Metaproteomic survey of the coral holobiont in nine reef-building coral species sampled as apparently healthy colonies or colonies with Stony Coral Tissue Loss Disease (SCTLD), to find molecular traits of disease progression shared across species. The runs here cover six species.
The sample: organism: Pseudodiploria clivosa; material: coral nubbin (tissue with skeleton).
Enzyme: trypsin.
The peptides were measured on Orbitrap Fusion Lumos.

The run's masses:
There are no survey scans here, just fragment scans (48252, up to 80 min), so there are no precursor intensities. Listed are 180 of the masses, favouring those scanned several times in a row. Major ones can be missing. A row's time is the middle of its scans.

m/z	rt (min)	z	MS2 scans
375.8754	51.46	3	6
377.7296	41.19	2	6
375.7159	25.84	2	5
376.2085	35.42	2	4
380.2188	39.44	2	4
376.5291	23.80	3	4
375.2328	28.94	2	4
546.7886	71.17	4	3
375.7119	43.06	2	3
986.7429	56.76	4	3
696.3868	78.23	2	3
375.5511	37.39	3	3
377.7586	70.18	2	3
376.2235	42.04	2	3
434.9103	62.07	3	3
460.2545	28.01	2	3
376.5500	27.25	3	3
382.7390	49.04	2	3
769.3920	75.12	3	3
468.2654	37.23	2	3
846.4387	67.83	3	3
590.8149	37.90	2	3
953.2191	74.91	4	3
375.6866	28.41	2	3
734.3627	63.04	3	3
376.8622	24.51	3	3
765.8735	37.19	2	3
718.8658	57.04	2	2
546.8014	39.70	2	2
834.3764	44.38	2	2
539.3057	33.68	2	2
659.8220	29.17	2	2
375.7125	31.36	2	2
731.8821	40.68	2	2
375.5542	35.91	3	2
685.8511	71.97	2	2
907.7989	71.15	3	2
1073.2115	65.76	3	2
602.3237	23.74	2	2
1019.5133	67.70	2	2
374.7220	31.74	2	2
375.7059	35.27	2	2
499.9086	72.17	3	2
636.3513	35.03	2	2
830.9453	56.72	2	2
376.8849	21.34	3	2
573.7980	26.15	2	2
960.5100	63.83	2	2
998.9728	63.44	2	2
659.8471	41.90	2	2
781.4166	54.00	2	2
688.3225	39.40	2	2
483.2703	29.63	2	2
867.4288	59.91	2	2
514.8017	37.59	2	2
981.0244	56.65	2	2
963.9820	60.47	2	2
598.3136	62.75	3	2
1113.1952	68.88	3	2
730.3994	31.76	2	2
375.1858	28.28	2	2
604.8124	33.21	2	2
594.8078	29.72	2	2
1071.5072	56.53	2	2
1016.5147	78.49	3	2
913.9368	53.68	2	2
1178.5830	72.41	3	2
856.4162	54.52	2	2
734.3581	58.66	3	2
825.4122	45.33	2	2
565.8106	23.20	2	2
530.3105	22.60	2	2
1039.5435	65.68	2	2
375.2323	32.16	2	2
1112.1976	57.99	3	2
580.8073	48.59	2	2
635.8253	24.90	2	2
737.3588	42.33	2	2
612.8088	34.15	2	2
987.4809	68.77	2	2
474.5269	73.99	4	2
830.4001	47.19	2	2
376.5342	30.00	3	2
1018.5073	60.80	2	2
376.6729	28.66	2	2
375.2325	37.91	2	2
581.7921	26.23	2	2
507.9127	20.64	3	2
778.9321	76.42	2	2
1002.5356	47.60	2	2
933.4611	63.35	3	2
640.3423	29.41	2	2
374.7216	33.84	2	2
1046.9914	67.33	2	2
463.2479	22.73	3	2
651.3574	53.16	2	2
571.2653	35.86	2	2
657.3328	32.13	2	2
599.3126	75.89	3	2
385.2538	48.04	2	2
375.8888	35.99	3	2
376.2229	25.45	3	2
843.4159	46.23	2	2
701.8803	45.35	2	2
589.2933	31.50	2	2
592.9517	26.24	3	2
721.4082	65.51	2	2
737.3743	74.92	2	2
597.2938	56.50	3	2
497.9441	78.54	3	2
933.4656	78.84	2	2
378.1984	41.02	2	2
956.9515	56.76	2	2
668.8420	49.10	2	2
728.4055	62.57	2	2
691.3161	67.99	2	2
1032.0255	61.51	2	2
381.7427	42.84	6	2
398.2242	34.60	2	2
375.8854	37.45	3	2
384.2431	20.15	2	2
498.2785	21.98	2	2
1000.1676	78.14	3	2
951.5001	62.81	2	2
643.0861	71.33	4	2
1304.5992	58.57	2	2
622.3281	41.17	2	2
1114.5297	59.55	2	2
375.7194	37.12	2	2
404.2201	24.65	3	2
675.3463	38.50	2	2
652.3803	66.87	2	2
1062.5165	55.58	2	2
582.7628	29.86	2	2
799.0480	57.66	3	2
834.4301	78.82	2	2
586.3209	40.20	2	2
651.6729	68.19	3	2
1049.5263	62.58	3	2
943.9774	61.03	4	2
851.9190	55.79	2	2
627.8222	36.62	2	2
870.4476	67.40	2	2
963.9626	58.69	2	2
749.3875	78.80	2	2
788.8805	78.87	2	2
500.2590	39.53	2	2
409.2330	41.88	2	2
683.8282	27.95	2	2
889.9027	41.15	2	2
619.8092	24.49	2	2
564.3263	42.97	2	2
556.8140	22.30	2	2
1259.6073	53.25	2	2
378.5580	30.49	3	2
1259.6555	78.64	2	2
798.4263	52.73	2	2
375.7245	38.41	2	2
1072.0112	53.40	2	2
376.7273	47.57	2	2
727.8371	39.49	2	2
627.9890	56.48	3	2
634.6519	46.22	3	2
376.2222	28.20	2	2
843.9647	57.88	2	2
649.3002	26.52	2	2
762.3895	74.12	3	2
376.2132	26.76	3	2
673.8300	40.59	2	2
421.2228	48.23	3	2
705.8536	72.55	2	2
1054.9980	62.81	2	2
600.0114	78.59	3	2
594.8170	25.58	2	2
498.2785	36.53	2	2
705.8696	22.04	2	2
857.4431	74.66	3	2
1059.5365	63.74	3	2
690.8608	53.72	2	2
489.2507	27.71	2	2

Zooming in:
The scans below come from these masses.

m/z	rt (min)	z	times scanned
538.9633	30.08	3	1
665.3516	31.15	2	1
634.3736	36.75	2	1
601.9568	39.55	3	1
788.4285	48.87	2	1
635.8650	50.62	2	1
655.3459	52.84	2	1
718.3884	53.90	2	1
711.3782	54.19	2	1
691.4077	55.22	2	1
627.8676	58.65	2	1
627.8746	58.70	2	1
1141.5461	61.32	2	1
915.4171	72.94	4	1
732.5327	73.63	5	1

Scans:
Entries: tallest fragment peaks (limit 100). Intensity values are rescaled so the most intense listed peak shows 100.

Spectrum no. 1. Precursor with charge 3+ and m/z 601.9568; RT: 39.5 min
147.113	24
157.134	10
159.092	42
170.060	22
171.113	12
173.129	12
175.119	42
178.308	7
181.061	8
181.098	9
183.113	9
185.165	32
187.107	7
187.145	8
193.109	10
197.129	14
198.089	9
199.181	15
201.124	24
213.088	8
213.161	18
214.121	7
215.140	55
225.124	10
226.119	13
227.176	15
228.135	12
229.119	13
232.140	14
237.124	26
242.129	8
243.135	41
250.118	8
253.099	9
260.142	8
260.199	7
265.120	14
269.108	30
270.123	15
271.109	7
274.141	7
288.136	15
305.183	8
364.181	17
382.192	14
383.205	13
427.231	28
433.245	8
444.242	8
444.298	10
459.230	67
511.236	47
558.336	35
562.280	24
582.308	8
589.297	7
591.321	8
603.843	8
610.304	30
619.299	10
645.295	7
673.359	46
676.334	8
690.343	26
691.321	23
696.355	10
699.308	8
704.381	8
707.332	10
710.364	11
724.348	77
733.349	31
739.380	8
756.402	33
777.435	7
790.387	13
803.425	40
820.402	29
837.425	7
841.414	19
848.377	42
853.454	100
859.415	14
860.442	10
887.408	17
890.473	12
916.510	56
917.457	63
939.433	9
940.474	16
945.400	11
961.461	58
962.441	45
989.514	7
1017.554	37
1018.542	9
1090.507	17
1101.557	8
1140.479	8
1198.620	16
Candidates:
1) HMLEVNYPM[Oxidation]DNGIVR: 0.99
Assignments: 175.119 = y1 | 269.108 = b2 | 364.181 = b3-H2O | 382.192 = b3 | 427.231 = y8-CH4SO²⁺ | 444.298 = y4 | 459.230 = y8²⁺ | 511.236 = b4 | 558.336 = y5 | 582.308 = a5 | 610.304 = b5 | 673.359 = y6 | 696.355 = a6 | 724.348 = b6 | 756.402 = y7-CH4SO | 820.402 = y7 | 853.454 = y8-CH4SO | 859.415 = a7 | 887.408 = b7 | 917.457 = y8

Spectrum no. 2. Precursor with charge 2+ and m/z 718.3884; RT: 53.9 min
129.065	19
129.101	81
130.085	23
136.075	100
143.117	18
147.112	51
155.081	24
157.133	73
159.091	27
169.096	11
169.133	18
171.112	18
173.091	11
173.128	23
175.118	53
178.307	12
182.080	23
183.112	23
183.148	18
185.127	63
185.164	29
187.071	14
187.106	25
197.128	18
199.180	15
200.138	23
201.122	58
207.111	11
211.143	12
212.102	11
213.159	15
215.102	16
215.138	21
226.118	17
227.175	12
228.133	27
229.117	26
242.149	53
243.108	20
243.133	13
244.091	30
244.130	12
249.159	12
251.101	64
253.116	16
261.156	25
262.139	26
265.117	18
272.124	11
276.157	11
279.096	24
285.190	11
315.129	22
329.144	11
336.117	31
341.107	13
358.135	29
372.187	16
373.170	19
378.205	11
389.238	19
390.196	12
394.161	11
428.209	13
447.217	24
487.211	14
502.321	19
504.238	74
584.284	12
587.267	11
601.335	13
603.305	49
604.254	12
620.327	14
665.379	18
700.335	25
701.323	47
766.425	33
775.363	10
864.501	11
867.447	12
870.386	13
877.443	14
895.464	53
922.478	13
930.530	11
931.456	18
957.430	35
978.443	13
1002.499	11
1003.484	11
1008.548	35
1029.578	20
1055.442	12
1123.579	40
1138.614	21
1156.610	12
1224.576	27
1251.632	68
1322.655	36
Candidates:
1) LAGADIE[Methyl]SYLLEK: 0.55
Assignments: 129.101 = y1-H2O | 130.085 = y1-NH3 | 136.075 = Y immonium | 147.112 = y1 | 157.133 = a2 | 185.127 = b2 | 242.149 = b3 | 244.091 = int GAD | 276.157 = y2 | 315.129 = int AGAD | 389.238 = y3 | 394.161 = int E[Methyl]SY | 428.209 = b5 | 502.321 = y4 | 665.379 = y5 | 877.443 = y7-H2O | 895.464 = y7 | 1008.548 = y8 | 1123.579 = y9 | 1251.632 = y11 | 1322.655 = y12

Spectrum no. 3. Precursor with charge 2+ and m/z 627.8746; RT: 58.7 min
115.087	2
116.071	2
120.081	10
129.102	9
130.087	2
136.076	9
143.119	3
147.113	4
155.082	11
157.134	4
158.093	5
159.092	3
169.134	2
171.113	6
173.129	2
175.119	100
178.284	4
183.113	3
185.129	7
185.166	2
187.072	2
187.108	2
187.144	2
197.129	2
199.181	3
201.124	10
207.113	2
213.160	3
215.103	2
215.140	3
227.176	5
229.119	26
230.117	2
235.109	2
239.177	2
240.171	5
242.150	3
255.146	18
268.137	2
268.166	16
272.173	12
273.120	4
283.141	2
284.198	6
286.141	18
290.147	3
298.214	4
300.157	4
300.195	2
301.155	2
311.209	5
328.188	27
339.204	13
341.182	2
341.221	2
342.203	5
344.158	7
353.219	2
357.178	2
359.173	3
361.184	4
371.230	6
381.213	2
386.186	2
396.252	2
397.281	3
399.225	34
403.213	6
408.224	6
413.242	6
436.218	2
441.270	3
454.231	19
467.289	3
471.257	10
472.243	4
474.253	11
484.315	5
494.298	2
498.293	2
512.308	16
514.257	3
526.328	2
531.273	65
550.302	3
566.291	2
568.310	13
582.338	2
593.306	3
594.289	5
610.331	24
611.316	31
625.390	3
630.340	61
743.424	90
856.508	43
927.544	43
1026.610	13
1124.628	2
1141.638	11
Candidates:
1) IDAVILVGAMPR: 0.90
Assignments: 143.119 = int AV-CO | 158.093 = y1-NH3 | 171.113 = int AV | 175.119 = y1 | 185.166 = int VI-CO | 187.072 = int DA | 199.181 = int IL-CO | 201.124 = a2 | 213.160 = int VI | 227.176 = int IL | 229.119 = b2 | 255.146 = y2-NH3 | 272.173 = y2 | 284.198 = int AVI | 286.141 = int DAV | 300.157 = b3 | 341.221 = int LVGA | 359.173 = int VGAM | 371.230 = a4 | 381.213 = b4-H2O | 386.186 = y3-NH3 | 397.281 = int AVIL | 399.225 = b4 | 403.213 = y3 | 474.253 = y4 | 484.315 = a5 | 494.298 = b5-H2O | 512.308 = b5 | 531.273 = y5 | 625.390 = b6 | 630.340 = y6 | 743.424 = y7 | 856.508 = y8 | 1026.610 = y10 | 1141.638 = y11

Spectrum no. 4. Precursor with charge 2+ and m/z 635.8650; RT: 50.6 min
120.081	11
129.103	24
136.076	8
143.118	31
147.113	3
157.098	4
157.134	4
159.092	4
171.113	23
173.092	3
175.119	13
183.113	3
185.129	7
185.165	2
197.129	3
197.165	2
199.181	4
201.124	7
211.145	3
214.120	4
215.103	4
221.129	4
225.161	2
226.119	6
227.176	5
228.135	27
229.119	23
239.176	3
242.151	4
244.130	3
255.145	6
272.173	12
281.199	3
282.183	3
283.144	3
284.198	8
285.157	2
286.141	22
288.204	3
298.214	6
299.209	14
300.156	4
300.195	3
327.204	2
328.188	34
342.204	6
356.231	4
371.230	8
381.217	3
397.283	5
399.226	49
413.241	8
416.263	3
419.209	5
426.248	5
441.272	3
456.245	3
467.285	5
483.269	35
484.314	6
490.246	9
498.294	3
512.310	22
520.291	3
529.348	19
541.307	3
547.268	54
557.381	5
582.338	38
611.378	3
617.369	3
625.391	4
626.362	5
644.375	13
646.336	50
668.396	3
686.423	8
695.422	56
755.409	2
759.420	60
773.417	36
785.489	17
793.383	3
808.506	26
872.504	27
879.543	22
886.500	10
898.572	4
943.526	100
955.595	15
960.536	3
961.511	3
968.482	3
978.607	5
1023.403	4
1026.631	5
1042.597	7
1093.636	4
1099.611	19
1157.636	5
Against scan 3, this peptide measures about 15.98 Da heavier. Recurring here: that scan's b2, b3, b4, b5, b6, y1 and y2. Shifted by that mass: scan 3's y4 to 490.246, y6 to 646.336, y7 to 759.420, y8 to 872.504, y11 to 1157.636.
Candidates:
1) IDAVILVGAM[Oxidation]PR: 0.99
Assignments: 175.119 = y1 | 201.124 = a2 | 228.135 = int VGA | 229.119 = b2 | 255.145 = y2-NH3 | 272.173 = y2 | 284.198 = int AVI | 286.141 = int DAV | 300.156 = b3 | 371.230 = a4 | 381.217 = b4-H2O | 397.283 = int AVIL | 399.226 = b4 | 419.209 = y3 | 426.248 = y4-CH4SO | 483.269 = y5-CH4SO | 484.314 = a5 | 490.246 = y4 | 512.310 = b5 | 547.268 = y5 | 582.338 = y6-CH4SO | 625.391 = b6 | 646.336 = y6 | 695.422 = y7-CH4SO | 759.420 = y7 | 808.506 = y8-CH4SO | 872.504 = y8 | 978.607 = y10-CH4SO | 1093.636 = y11-CH4SO | 1157.636 = y11

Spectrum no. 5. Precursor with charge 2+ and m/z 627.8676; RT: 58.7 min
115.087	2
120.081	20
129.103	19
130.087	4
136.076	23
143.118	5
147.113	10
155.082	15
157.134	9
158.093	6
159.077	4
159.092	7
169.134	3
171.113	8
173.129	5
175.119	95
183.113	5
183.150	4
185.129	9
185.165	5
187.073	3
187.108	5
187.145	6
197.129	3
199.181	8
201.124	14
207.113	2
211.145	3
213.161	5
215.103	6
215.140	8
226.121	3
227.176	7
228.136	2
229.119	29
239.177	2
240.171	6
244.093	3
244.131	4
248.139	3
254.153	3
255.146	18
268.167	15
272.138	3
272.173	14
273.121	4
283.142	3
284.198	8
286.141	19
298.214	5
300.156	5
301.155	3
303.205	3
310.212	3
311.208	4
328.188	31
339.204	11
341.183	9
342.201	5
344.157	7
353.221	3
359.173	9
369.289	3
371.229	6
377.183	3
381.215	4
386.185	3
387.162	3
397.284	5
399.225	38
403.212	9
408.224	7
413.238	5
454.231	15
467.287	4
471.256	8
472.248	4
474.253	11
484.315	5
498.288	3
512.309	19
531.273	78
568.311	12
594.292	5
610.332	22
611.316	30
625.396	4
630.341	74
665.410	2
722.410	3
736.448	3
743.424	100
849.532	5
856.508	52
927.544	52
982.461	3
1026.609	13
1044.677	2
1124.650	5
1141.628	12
The same precursor as scan 3 and at about the same time. Recurring here: that scan's y2, y3, y4, y5, y6, y7, y8 and y10.
Candidates:
1) IDAVILVGAMPR: 0.99
Assignments: 143.118 = int AV-CO | 158.093 = y1-NH3 | 159.077 = int DA-CO | 171.113 = int AV | 175.119 = y1 | 185.165 = int VI-CO | 187.073 = int DA | 199.181 = int IL-CO | 201.124 = a2 | 213.161 = int VI | 227.176 = int IL | 228.136 = int VGA | 229.119 = b2 | 255.146 = y2-NH3 | 272.173 = y2 | 284.198 = int AVI | 286.141 = int DAV | 300.156 = b3 | 359.173 = int VGAM | 371.229 = a4 | 381.215 = b4-H2O | 386.185 = y3-NH3 | 397.284 = int AVIL | 399.225 = b4 | 403.212 = y3 | 474.253 = y4 | 484.315 = a5 | 512.309 = b5 | 531.273 = y5 | 625.396 = b6 | 630.341 = y6 | 743.424 = y7 | 856.508 = y8 | 1026.609 = y10

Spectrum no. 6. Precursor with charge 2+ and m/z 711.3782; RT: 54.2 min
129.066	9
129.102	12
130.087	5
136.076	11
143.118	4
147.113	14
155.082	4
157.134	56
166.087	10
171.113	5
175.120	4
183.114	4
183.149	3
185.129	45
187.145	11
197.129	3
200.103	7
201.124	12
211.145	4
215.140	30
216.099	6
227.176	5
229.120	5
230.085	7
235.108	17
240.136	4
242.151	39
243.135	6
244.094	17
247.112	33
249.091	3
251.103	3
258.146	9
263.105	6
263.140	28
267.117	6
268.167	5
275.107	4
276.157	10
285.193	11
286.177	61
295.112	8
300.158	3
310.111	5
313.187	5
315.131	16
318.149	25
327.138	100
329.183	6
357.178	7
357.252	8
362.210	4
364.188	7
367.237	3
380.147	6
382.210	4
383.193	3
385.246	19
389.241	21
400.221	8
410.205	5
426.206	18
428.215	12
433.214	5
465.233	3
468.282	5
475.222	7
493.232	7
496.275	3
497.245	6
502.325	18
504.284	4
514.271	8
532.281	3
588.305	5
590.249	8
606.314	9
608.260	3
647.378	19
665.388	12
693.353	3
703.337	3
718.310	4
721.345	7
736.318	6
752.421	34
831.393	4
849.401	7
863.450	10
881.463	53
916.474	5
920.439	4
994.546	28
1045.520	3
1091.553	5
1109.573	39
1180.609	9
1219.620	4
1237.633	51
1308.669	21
Candidates:
1) LAGADIESYLLEK: 0.99
Assignments: 129.066 = int AG | 129.102 = y1-H2O | 130.087 = y1-NH3 | 136.076 = Y immonium | 147.113 = y1 | 157.134 = a2 | 185.129 = b2 | 200.103 = int AGA | 201.124 = int DI-CO | 215.140 = int IE-CO | 227.176 = int LL | 229.120 = int DI | 242.151 = b3 | 243.135 = int IE | 244.094 = int GAD | 251.103 = int SY | 258.146 = y2-H2O | 276.157 = y2 | 285.193 = a4 | 300.158 = int ADI | 313.187 = b4 | 315.131 = int AGAD | 357.178 = int GADI | 364.188 = int SYL | 380.147 = int ESY | 389.241 = y3 | 400.221 = a5 | 410.205 = b5-H2O | 428.215 = b5 | 493.232 = int IESY | 502.325 = y4 | 647.378 = y5-H2O | 665.388 = y5 | 752.421 = y6 | 863.450 = y7-H2O | 881.463 = y7 | 920.439 = b9 | 994.546 = y8 | 1109.573 = y9 | 1180.609 = y10 | 1219.620 = y11-H2O | 1237.633 = y11 | 1308.669 = y12

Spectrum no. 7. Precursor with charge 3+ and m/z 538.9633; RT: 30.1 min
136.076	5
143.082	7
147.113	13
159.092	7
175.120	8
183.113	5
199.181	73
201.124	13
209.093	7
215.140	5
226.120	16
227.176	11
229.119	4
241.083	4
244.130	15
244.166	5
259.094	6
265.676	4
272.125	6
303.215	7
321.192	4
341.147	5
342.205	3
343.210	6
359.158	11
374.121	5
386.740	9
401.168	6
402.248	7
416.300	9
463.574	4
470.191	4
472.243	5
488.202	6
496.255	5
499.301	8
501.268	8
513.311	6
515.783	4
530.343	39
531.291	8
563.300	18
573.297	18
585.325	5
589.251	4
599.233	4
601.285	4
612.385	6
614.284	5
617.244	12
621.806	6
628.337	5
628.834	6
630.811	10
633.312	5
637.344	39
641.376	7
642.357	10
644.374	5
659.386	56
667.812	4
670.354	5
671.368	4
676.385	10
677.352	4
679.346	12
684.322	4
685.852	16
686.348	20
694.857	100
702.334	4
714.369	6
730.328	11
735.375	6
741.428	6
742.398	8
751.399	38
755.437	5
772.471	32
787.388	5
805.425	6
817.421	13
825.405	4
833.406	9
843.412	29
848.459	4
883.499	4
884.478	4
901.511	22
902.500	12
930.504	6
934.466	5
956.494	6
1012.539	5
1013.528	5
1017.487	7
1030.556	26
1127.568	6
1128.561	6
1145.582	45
Candidates: unknown

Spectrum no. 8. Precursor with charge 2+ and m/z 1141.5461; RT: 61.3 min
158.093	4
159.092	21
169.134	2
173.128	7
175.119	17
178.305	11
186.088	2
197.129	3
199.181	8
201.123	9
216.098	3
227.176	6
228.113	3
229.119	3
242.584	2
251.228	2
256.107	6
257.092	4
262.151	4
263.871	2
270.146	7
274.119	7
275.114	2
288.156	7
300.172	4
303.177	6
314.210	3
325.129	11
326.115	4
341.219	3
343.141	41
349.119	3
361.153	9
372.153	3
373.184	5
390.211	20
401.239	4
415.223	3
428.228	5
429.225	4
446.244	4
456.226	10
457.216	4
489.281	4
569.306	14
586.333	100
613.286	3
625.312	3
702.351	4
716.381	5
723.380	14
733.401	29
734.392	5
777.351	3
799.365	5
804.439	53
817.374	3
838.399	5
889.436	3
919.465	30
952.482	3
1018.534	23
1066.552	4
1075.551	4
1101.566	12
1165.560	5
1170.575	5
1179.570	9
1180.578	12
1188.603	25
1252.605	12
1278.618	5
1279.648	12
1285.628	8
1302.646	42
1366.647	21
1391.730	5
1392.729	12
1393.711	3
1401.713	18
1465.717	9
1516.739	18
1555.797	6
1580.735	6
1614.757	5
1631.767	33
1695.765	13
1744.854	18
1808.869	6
Candidates: unassigned

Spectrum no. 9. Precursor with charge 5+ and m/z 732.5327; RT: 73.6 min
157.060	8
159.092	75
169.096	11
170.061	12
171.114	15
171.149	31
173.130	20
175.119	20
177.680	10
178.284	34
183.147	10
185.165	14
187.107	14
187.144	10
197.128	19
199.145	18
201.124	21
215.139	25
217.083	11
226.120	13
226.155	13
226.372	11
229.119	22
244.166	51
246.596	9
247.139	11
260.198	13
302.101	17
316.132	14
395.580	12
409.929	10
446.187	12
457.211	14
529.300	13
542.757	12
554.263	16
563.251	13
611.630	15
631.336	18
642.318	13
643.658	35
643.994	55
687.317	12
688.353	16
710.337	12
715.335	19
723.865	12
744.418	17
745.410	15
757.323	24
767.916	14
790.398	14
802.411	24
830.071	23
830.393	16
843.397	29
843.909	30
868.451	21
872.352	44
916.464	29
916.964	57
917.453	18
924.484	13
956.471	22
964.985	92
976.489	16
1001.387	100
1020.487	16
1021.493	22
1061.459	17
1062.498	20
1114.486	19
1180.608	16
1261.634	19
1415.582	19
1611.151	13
Candidates: not identified

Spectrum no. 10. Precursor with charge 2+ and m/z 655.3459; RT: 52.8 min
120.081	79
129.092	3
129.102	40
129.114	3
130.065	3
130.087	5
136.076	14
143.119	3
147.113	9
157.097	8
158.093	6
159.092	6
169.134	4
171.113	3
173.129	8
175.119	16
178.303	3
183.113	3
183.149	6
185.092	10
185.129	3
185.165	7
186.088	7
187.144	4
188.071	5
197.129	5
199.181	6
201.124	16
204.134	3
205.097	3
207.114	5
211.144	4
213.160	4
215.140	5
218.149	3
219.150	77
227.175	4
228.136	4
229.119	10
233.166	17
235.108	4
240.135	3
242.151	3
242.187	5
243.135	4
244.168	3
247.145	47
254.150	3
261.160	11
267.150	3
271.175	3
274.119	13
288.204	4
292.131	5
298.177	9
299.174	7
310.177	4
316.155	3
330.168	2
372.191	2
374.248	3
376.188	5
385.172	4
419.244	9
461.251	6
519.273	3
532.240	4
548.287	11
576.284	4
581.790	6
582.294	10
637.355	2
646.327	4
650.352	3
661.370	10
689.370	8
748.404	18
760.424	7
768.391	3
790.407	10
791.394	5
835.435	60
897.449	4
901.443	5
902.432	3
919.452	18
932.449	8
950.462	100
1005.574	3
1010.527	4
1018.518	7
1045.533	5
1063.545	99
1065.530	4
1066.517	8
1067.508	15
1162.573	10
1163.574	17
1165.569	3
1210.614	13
Candidates:
1) VFIDSSIEMLR: 0.99
Assignments: 120.081 = F immonium | 129.114 = R immonium | 158.093 = y1-NH3 | 173.129 = int SI-CO | 175.119 = y1 | 183.113 = int SI-H2O | 201.124 = int SI | 215.140 = int IE-CO | 219.150 = a2 | 229.119 = int ID | 233.166 = int FI-CO | 243.135 = int IE | 247.145 = b2 | 261.160 = int FI | 271.175 = y2-NH3 | 288.204 = y2 | 330.168 = int SIE | 376.188 = int FID | 419.244 = y3 | 548.287 = y4 | 661.370 = y5 | 748.404 = y6 | 835.435 = y7 | 932.449 = y8-H2O | 950.462 = y8 | 1045.533 = y9-H2O | 1063.545 = y9 | 1210.614 = y10

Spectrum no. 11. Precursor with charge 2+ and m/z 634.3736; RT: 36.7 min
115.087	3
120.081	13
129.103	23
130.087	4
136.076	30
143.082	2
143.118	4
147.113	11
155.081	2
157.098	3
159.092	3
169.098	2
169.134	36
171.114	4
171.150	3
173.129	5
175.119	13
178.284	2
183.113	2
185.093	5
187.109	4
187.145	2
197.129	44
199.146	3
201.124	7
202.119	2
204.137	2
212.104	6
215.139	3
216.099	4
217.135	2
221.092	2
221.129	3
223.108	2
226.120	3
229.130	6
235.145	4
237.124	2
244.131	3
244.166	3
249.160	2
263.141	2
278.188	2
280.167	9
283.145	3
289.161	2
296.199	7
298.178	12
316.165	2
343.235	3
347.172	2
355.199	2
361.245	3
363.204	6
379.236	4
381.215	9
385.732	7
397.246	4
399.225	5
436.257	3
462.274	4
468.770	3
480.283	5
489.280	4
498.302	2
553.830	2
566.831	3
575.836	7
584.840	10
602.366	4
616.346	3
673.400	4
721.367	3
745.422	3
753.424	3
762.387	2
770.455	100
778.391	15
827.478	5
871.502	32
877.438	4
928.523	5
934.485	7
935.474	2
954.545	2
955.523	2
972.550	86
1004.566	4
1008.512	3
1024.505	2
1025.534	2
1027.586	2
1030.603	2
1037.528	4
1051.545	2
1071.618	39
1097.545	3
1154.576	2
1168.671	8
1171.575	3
Candidates:
1) VPVTTPALTVNR: 0.99
Assignments: 169.098 = int PA | 169.134 = a2 | 173.129 = int VT-CO | 175.119 = y1 | 183.113 = int VT-H2O | 187.145 = int LT-CO | 197.129 = b2 | 201.124 = int VT | 215.139 = int LT | 278.188 = b3-H2O | 280.167 = int PVT-H2O | 289.161 = y2 | 296.199 = b3 | 298.178 = int PVT | 379.236 = b4-H2O | 385.732 = y7²⁺ | 397.246 = b4 | 399.225 = int PVTT | 436.257 = y8²⁺ | 480.283 = b5-H2O | 489.280 = y4 | 575.836 = y11-H2O²⁺ | 584.840 = y11²⁺ | 602.366 = y5 | 673.400 = y6 | 753.424 = y7-NH3 | 770.455 = y7 | 871.502 = y8 | 954.545 = y9-H2O | 955.523 = y9-NH3 | 972.550 = y9 | 1071.618 = y10 | 1168.671 = y11

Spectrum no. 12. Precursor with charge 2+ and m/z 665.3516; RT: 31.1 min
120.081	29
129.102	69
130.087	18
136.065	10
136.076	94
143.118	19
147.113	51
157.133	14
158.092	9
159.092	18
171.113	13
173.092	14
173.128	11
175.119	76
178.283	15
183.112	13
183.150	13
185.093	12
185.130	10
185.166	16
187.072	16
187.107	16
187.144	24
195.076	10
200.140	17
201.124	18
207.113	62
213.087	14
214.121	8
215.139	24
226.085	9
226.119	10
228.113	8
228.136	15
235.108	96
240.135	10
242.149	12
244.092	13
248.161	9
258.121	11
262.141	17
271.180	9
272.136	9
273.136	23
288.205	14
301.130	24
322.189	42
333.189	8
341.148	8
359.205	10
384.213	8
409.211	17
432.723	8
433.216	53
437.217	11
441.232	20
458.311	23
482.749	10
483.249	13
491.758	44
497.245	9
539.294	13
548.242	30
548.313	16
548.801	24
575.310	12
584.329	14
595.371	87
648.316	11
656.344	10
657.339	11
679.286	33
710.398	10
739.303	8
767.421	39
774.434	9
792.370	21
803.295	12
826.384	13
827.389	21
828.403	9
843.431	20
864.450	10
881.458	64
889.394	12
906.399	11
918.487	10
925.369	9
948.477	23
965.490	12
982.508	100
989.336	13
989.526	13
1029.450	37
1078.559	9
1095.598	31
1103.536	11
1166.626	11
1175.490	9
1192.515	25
Candidates:
1) YALTNGDHGIIR: 0.99
Assignments: 136.076 = Y immonium | 143.118 = int GI-CO | 157.133 = int AL-CO | 158.092 = y1-NH3 | 171.113 = int GI | 175.119 = y1 | 185.130 = int AL | 187.144 = int LT-CO | 207.113 = a2 | 215.139 = int LT | 235.108 = b2 | 271.180 = y2-NH3 | 288.205 = y2 | 384.213 = y7²⁺ | 432.723 = y8-NH3²⁺ | 441.232 = y8²⁺ | 458.311 = y4 | 482.749 = y9-H2O²⁺ | 483.249 = y9-NH3²⁺ | 491.758 = y9²⁺ | 539.294 = y10-H2O²⁺ | 575.310 = y11-NH3²⁺ | 595.371 = y5 | 656.344 = p-H2O²⁺ | 710.398 = y6 | 767.421 = y7 | 881.458 = y8 | 965.490 = y9-NH3 | 982.508 = y9 | 1078.559 = y10-NH3 | 1095.598 = y10 | 1166.626 = y11

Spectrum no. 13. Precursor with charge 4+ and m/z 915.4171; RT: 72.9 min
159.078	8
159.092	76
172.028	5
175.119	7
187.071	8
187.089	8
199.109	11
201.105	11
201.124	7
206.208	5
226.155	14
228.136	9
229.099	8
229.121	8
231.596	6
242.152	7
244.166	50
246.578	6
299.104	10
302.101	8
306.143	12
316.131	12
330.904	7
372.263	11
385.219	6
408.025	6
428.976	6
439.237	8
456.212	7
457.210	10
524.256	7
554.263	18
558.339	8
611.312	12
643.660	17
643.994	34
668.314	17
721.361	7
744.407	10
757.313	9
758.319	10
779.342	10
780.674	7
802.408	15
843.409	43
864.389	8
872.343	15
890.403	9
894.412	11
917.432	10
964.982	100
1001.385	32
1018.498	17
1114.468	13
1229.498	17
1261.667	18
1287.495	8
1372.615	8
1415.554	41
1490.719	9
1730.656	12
Candidates: unknown

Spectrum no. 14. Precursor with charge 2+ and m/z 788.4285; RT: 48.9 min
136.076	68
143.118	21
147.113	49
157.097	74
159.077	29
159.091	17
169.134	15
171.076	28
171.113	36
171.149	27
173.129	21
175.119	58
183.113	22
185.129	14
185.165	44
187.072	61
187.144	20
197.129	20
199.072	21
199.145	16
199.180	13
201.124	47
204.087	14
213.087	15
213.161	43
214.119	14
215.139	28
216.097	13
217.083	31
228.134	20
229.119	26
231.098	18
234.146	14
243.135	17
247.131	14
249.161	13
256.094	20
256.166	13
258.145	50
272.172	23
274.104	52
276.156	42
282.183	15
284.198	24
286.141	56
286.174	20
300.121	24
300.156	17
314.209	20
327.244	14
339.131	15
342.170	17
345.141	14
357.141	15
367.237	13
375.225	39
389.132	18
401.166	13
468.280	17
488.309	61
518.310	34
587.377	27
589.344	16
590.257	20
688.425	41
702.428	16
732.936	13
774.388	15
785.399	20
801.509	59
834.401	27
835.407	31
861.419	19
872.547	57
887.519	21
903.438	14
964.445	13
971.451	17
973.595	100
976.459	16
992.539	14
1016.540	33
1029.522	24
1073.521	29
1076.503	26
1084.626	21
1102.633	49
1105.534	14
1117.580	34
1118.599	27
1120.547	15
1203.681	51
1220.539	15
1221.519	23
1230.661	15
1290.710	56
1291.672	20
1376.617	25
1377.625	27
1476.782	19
Candidates:
1) VGESTETALTVLVEK: 0.99
Assignments: 147.113 = y1 | 157.097 = b2 | 256.094 = int GES-H2O | 258.145 = a3 | 274.104 = int GES | 276.156 = y2 | 286.141 = b3 | 286.174 = int TAL | 314.209 = int LTV | 375.225 = y3 | 488.309 = y4 | 587.377 = y5 | 688.425 = y6 | 801.509 = y7 | 872.547 = y8 | 973.595 = y9 | 1084.626 = y10-H2O | 1102.633 = y10 | 1203.681 = y11 | 1290.710 = y12 | 1476.782 = y14

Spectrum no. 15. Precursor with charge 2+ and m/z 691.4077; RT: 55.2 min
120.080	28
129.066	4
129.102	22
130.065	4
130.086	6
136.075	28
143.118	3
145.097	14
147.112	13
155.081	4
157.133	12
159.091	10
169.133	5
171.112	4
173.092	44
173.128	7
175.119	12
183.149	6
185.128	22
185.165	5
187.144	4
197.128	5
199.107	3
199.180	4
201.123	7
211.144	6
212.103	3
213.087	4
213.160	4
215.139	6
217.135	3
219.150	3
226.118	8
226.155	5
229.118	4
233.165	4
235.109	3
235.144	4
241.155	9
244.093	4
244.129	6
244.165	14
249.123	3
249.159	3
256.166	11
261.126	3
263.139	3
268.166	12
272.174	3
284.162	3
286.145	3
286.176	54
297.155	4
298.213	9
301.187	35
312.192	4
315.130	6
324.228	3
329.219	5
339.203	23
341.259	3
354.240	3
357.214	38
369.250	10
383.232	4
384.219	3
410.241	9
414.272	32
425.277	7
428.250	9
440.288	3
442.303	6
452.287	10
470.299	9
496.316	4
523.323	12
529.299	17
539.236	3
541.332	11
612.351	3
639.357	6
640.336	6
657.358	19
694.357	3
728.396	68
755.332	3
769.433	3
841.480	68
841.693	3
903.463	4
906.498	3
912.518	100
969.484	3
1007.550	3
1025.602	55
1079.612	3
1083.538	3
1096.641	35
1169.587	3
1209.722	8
Candidates: not identified

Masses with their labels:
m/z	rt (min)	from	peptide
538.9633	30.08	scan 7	unlabelled
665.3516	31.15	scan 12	YALTNGDHGIIR
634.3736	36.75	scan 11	VPVTTPALTVNR
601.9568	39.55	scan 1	HMLEVNYPM[Oxidation]DNGIVR
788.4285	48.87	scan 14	VGESTETALTVLVEK
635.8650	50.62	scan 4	IDAVILVGAM[Oxidation]PR
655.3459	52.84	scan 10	VFIDSSIEMLR
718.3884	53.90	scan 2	LAGADIE[Methyl]SYLLEK (uncertain)
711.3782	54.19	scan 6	LAGADIESYLLEK
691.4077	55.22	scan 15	unlabelled
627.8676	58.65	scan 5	IDAVILVGAMPR
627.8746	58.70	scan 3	IDAVILVGAMPR
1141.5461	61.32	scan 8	unlabelled
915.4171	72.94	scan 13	unlabelled
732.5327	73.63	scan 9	unlabelled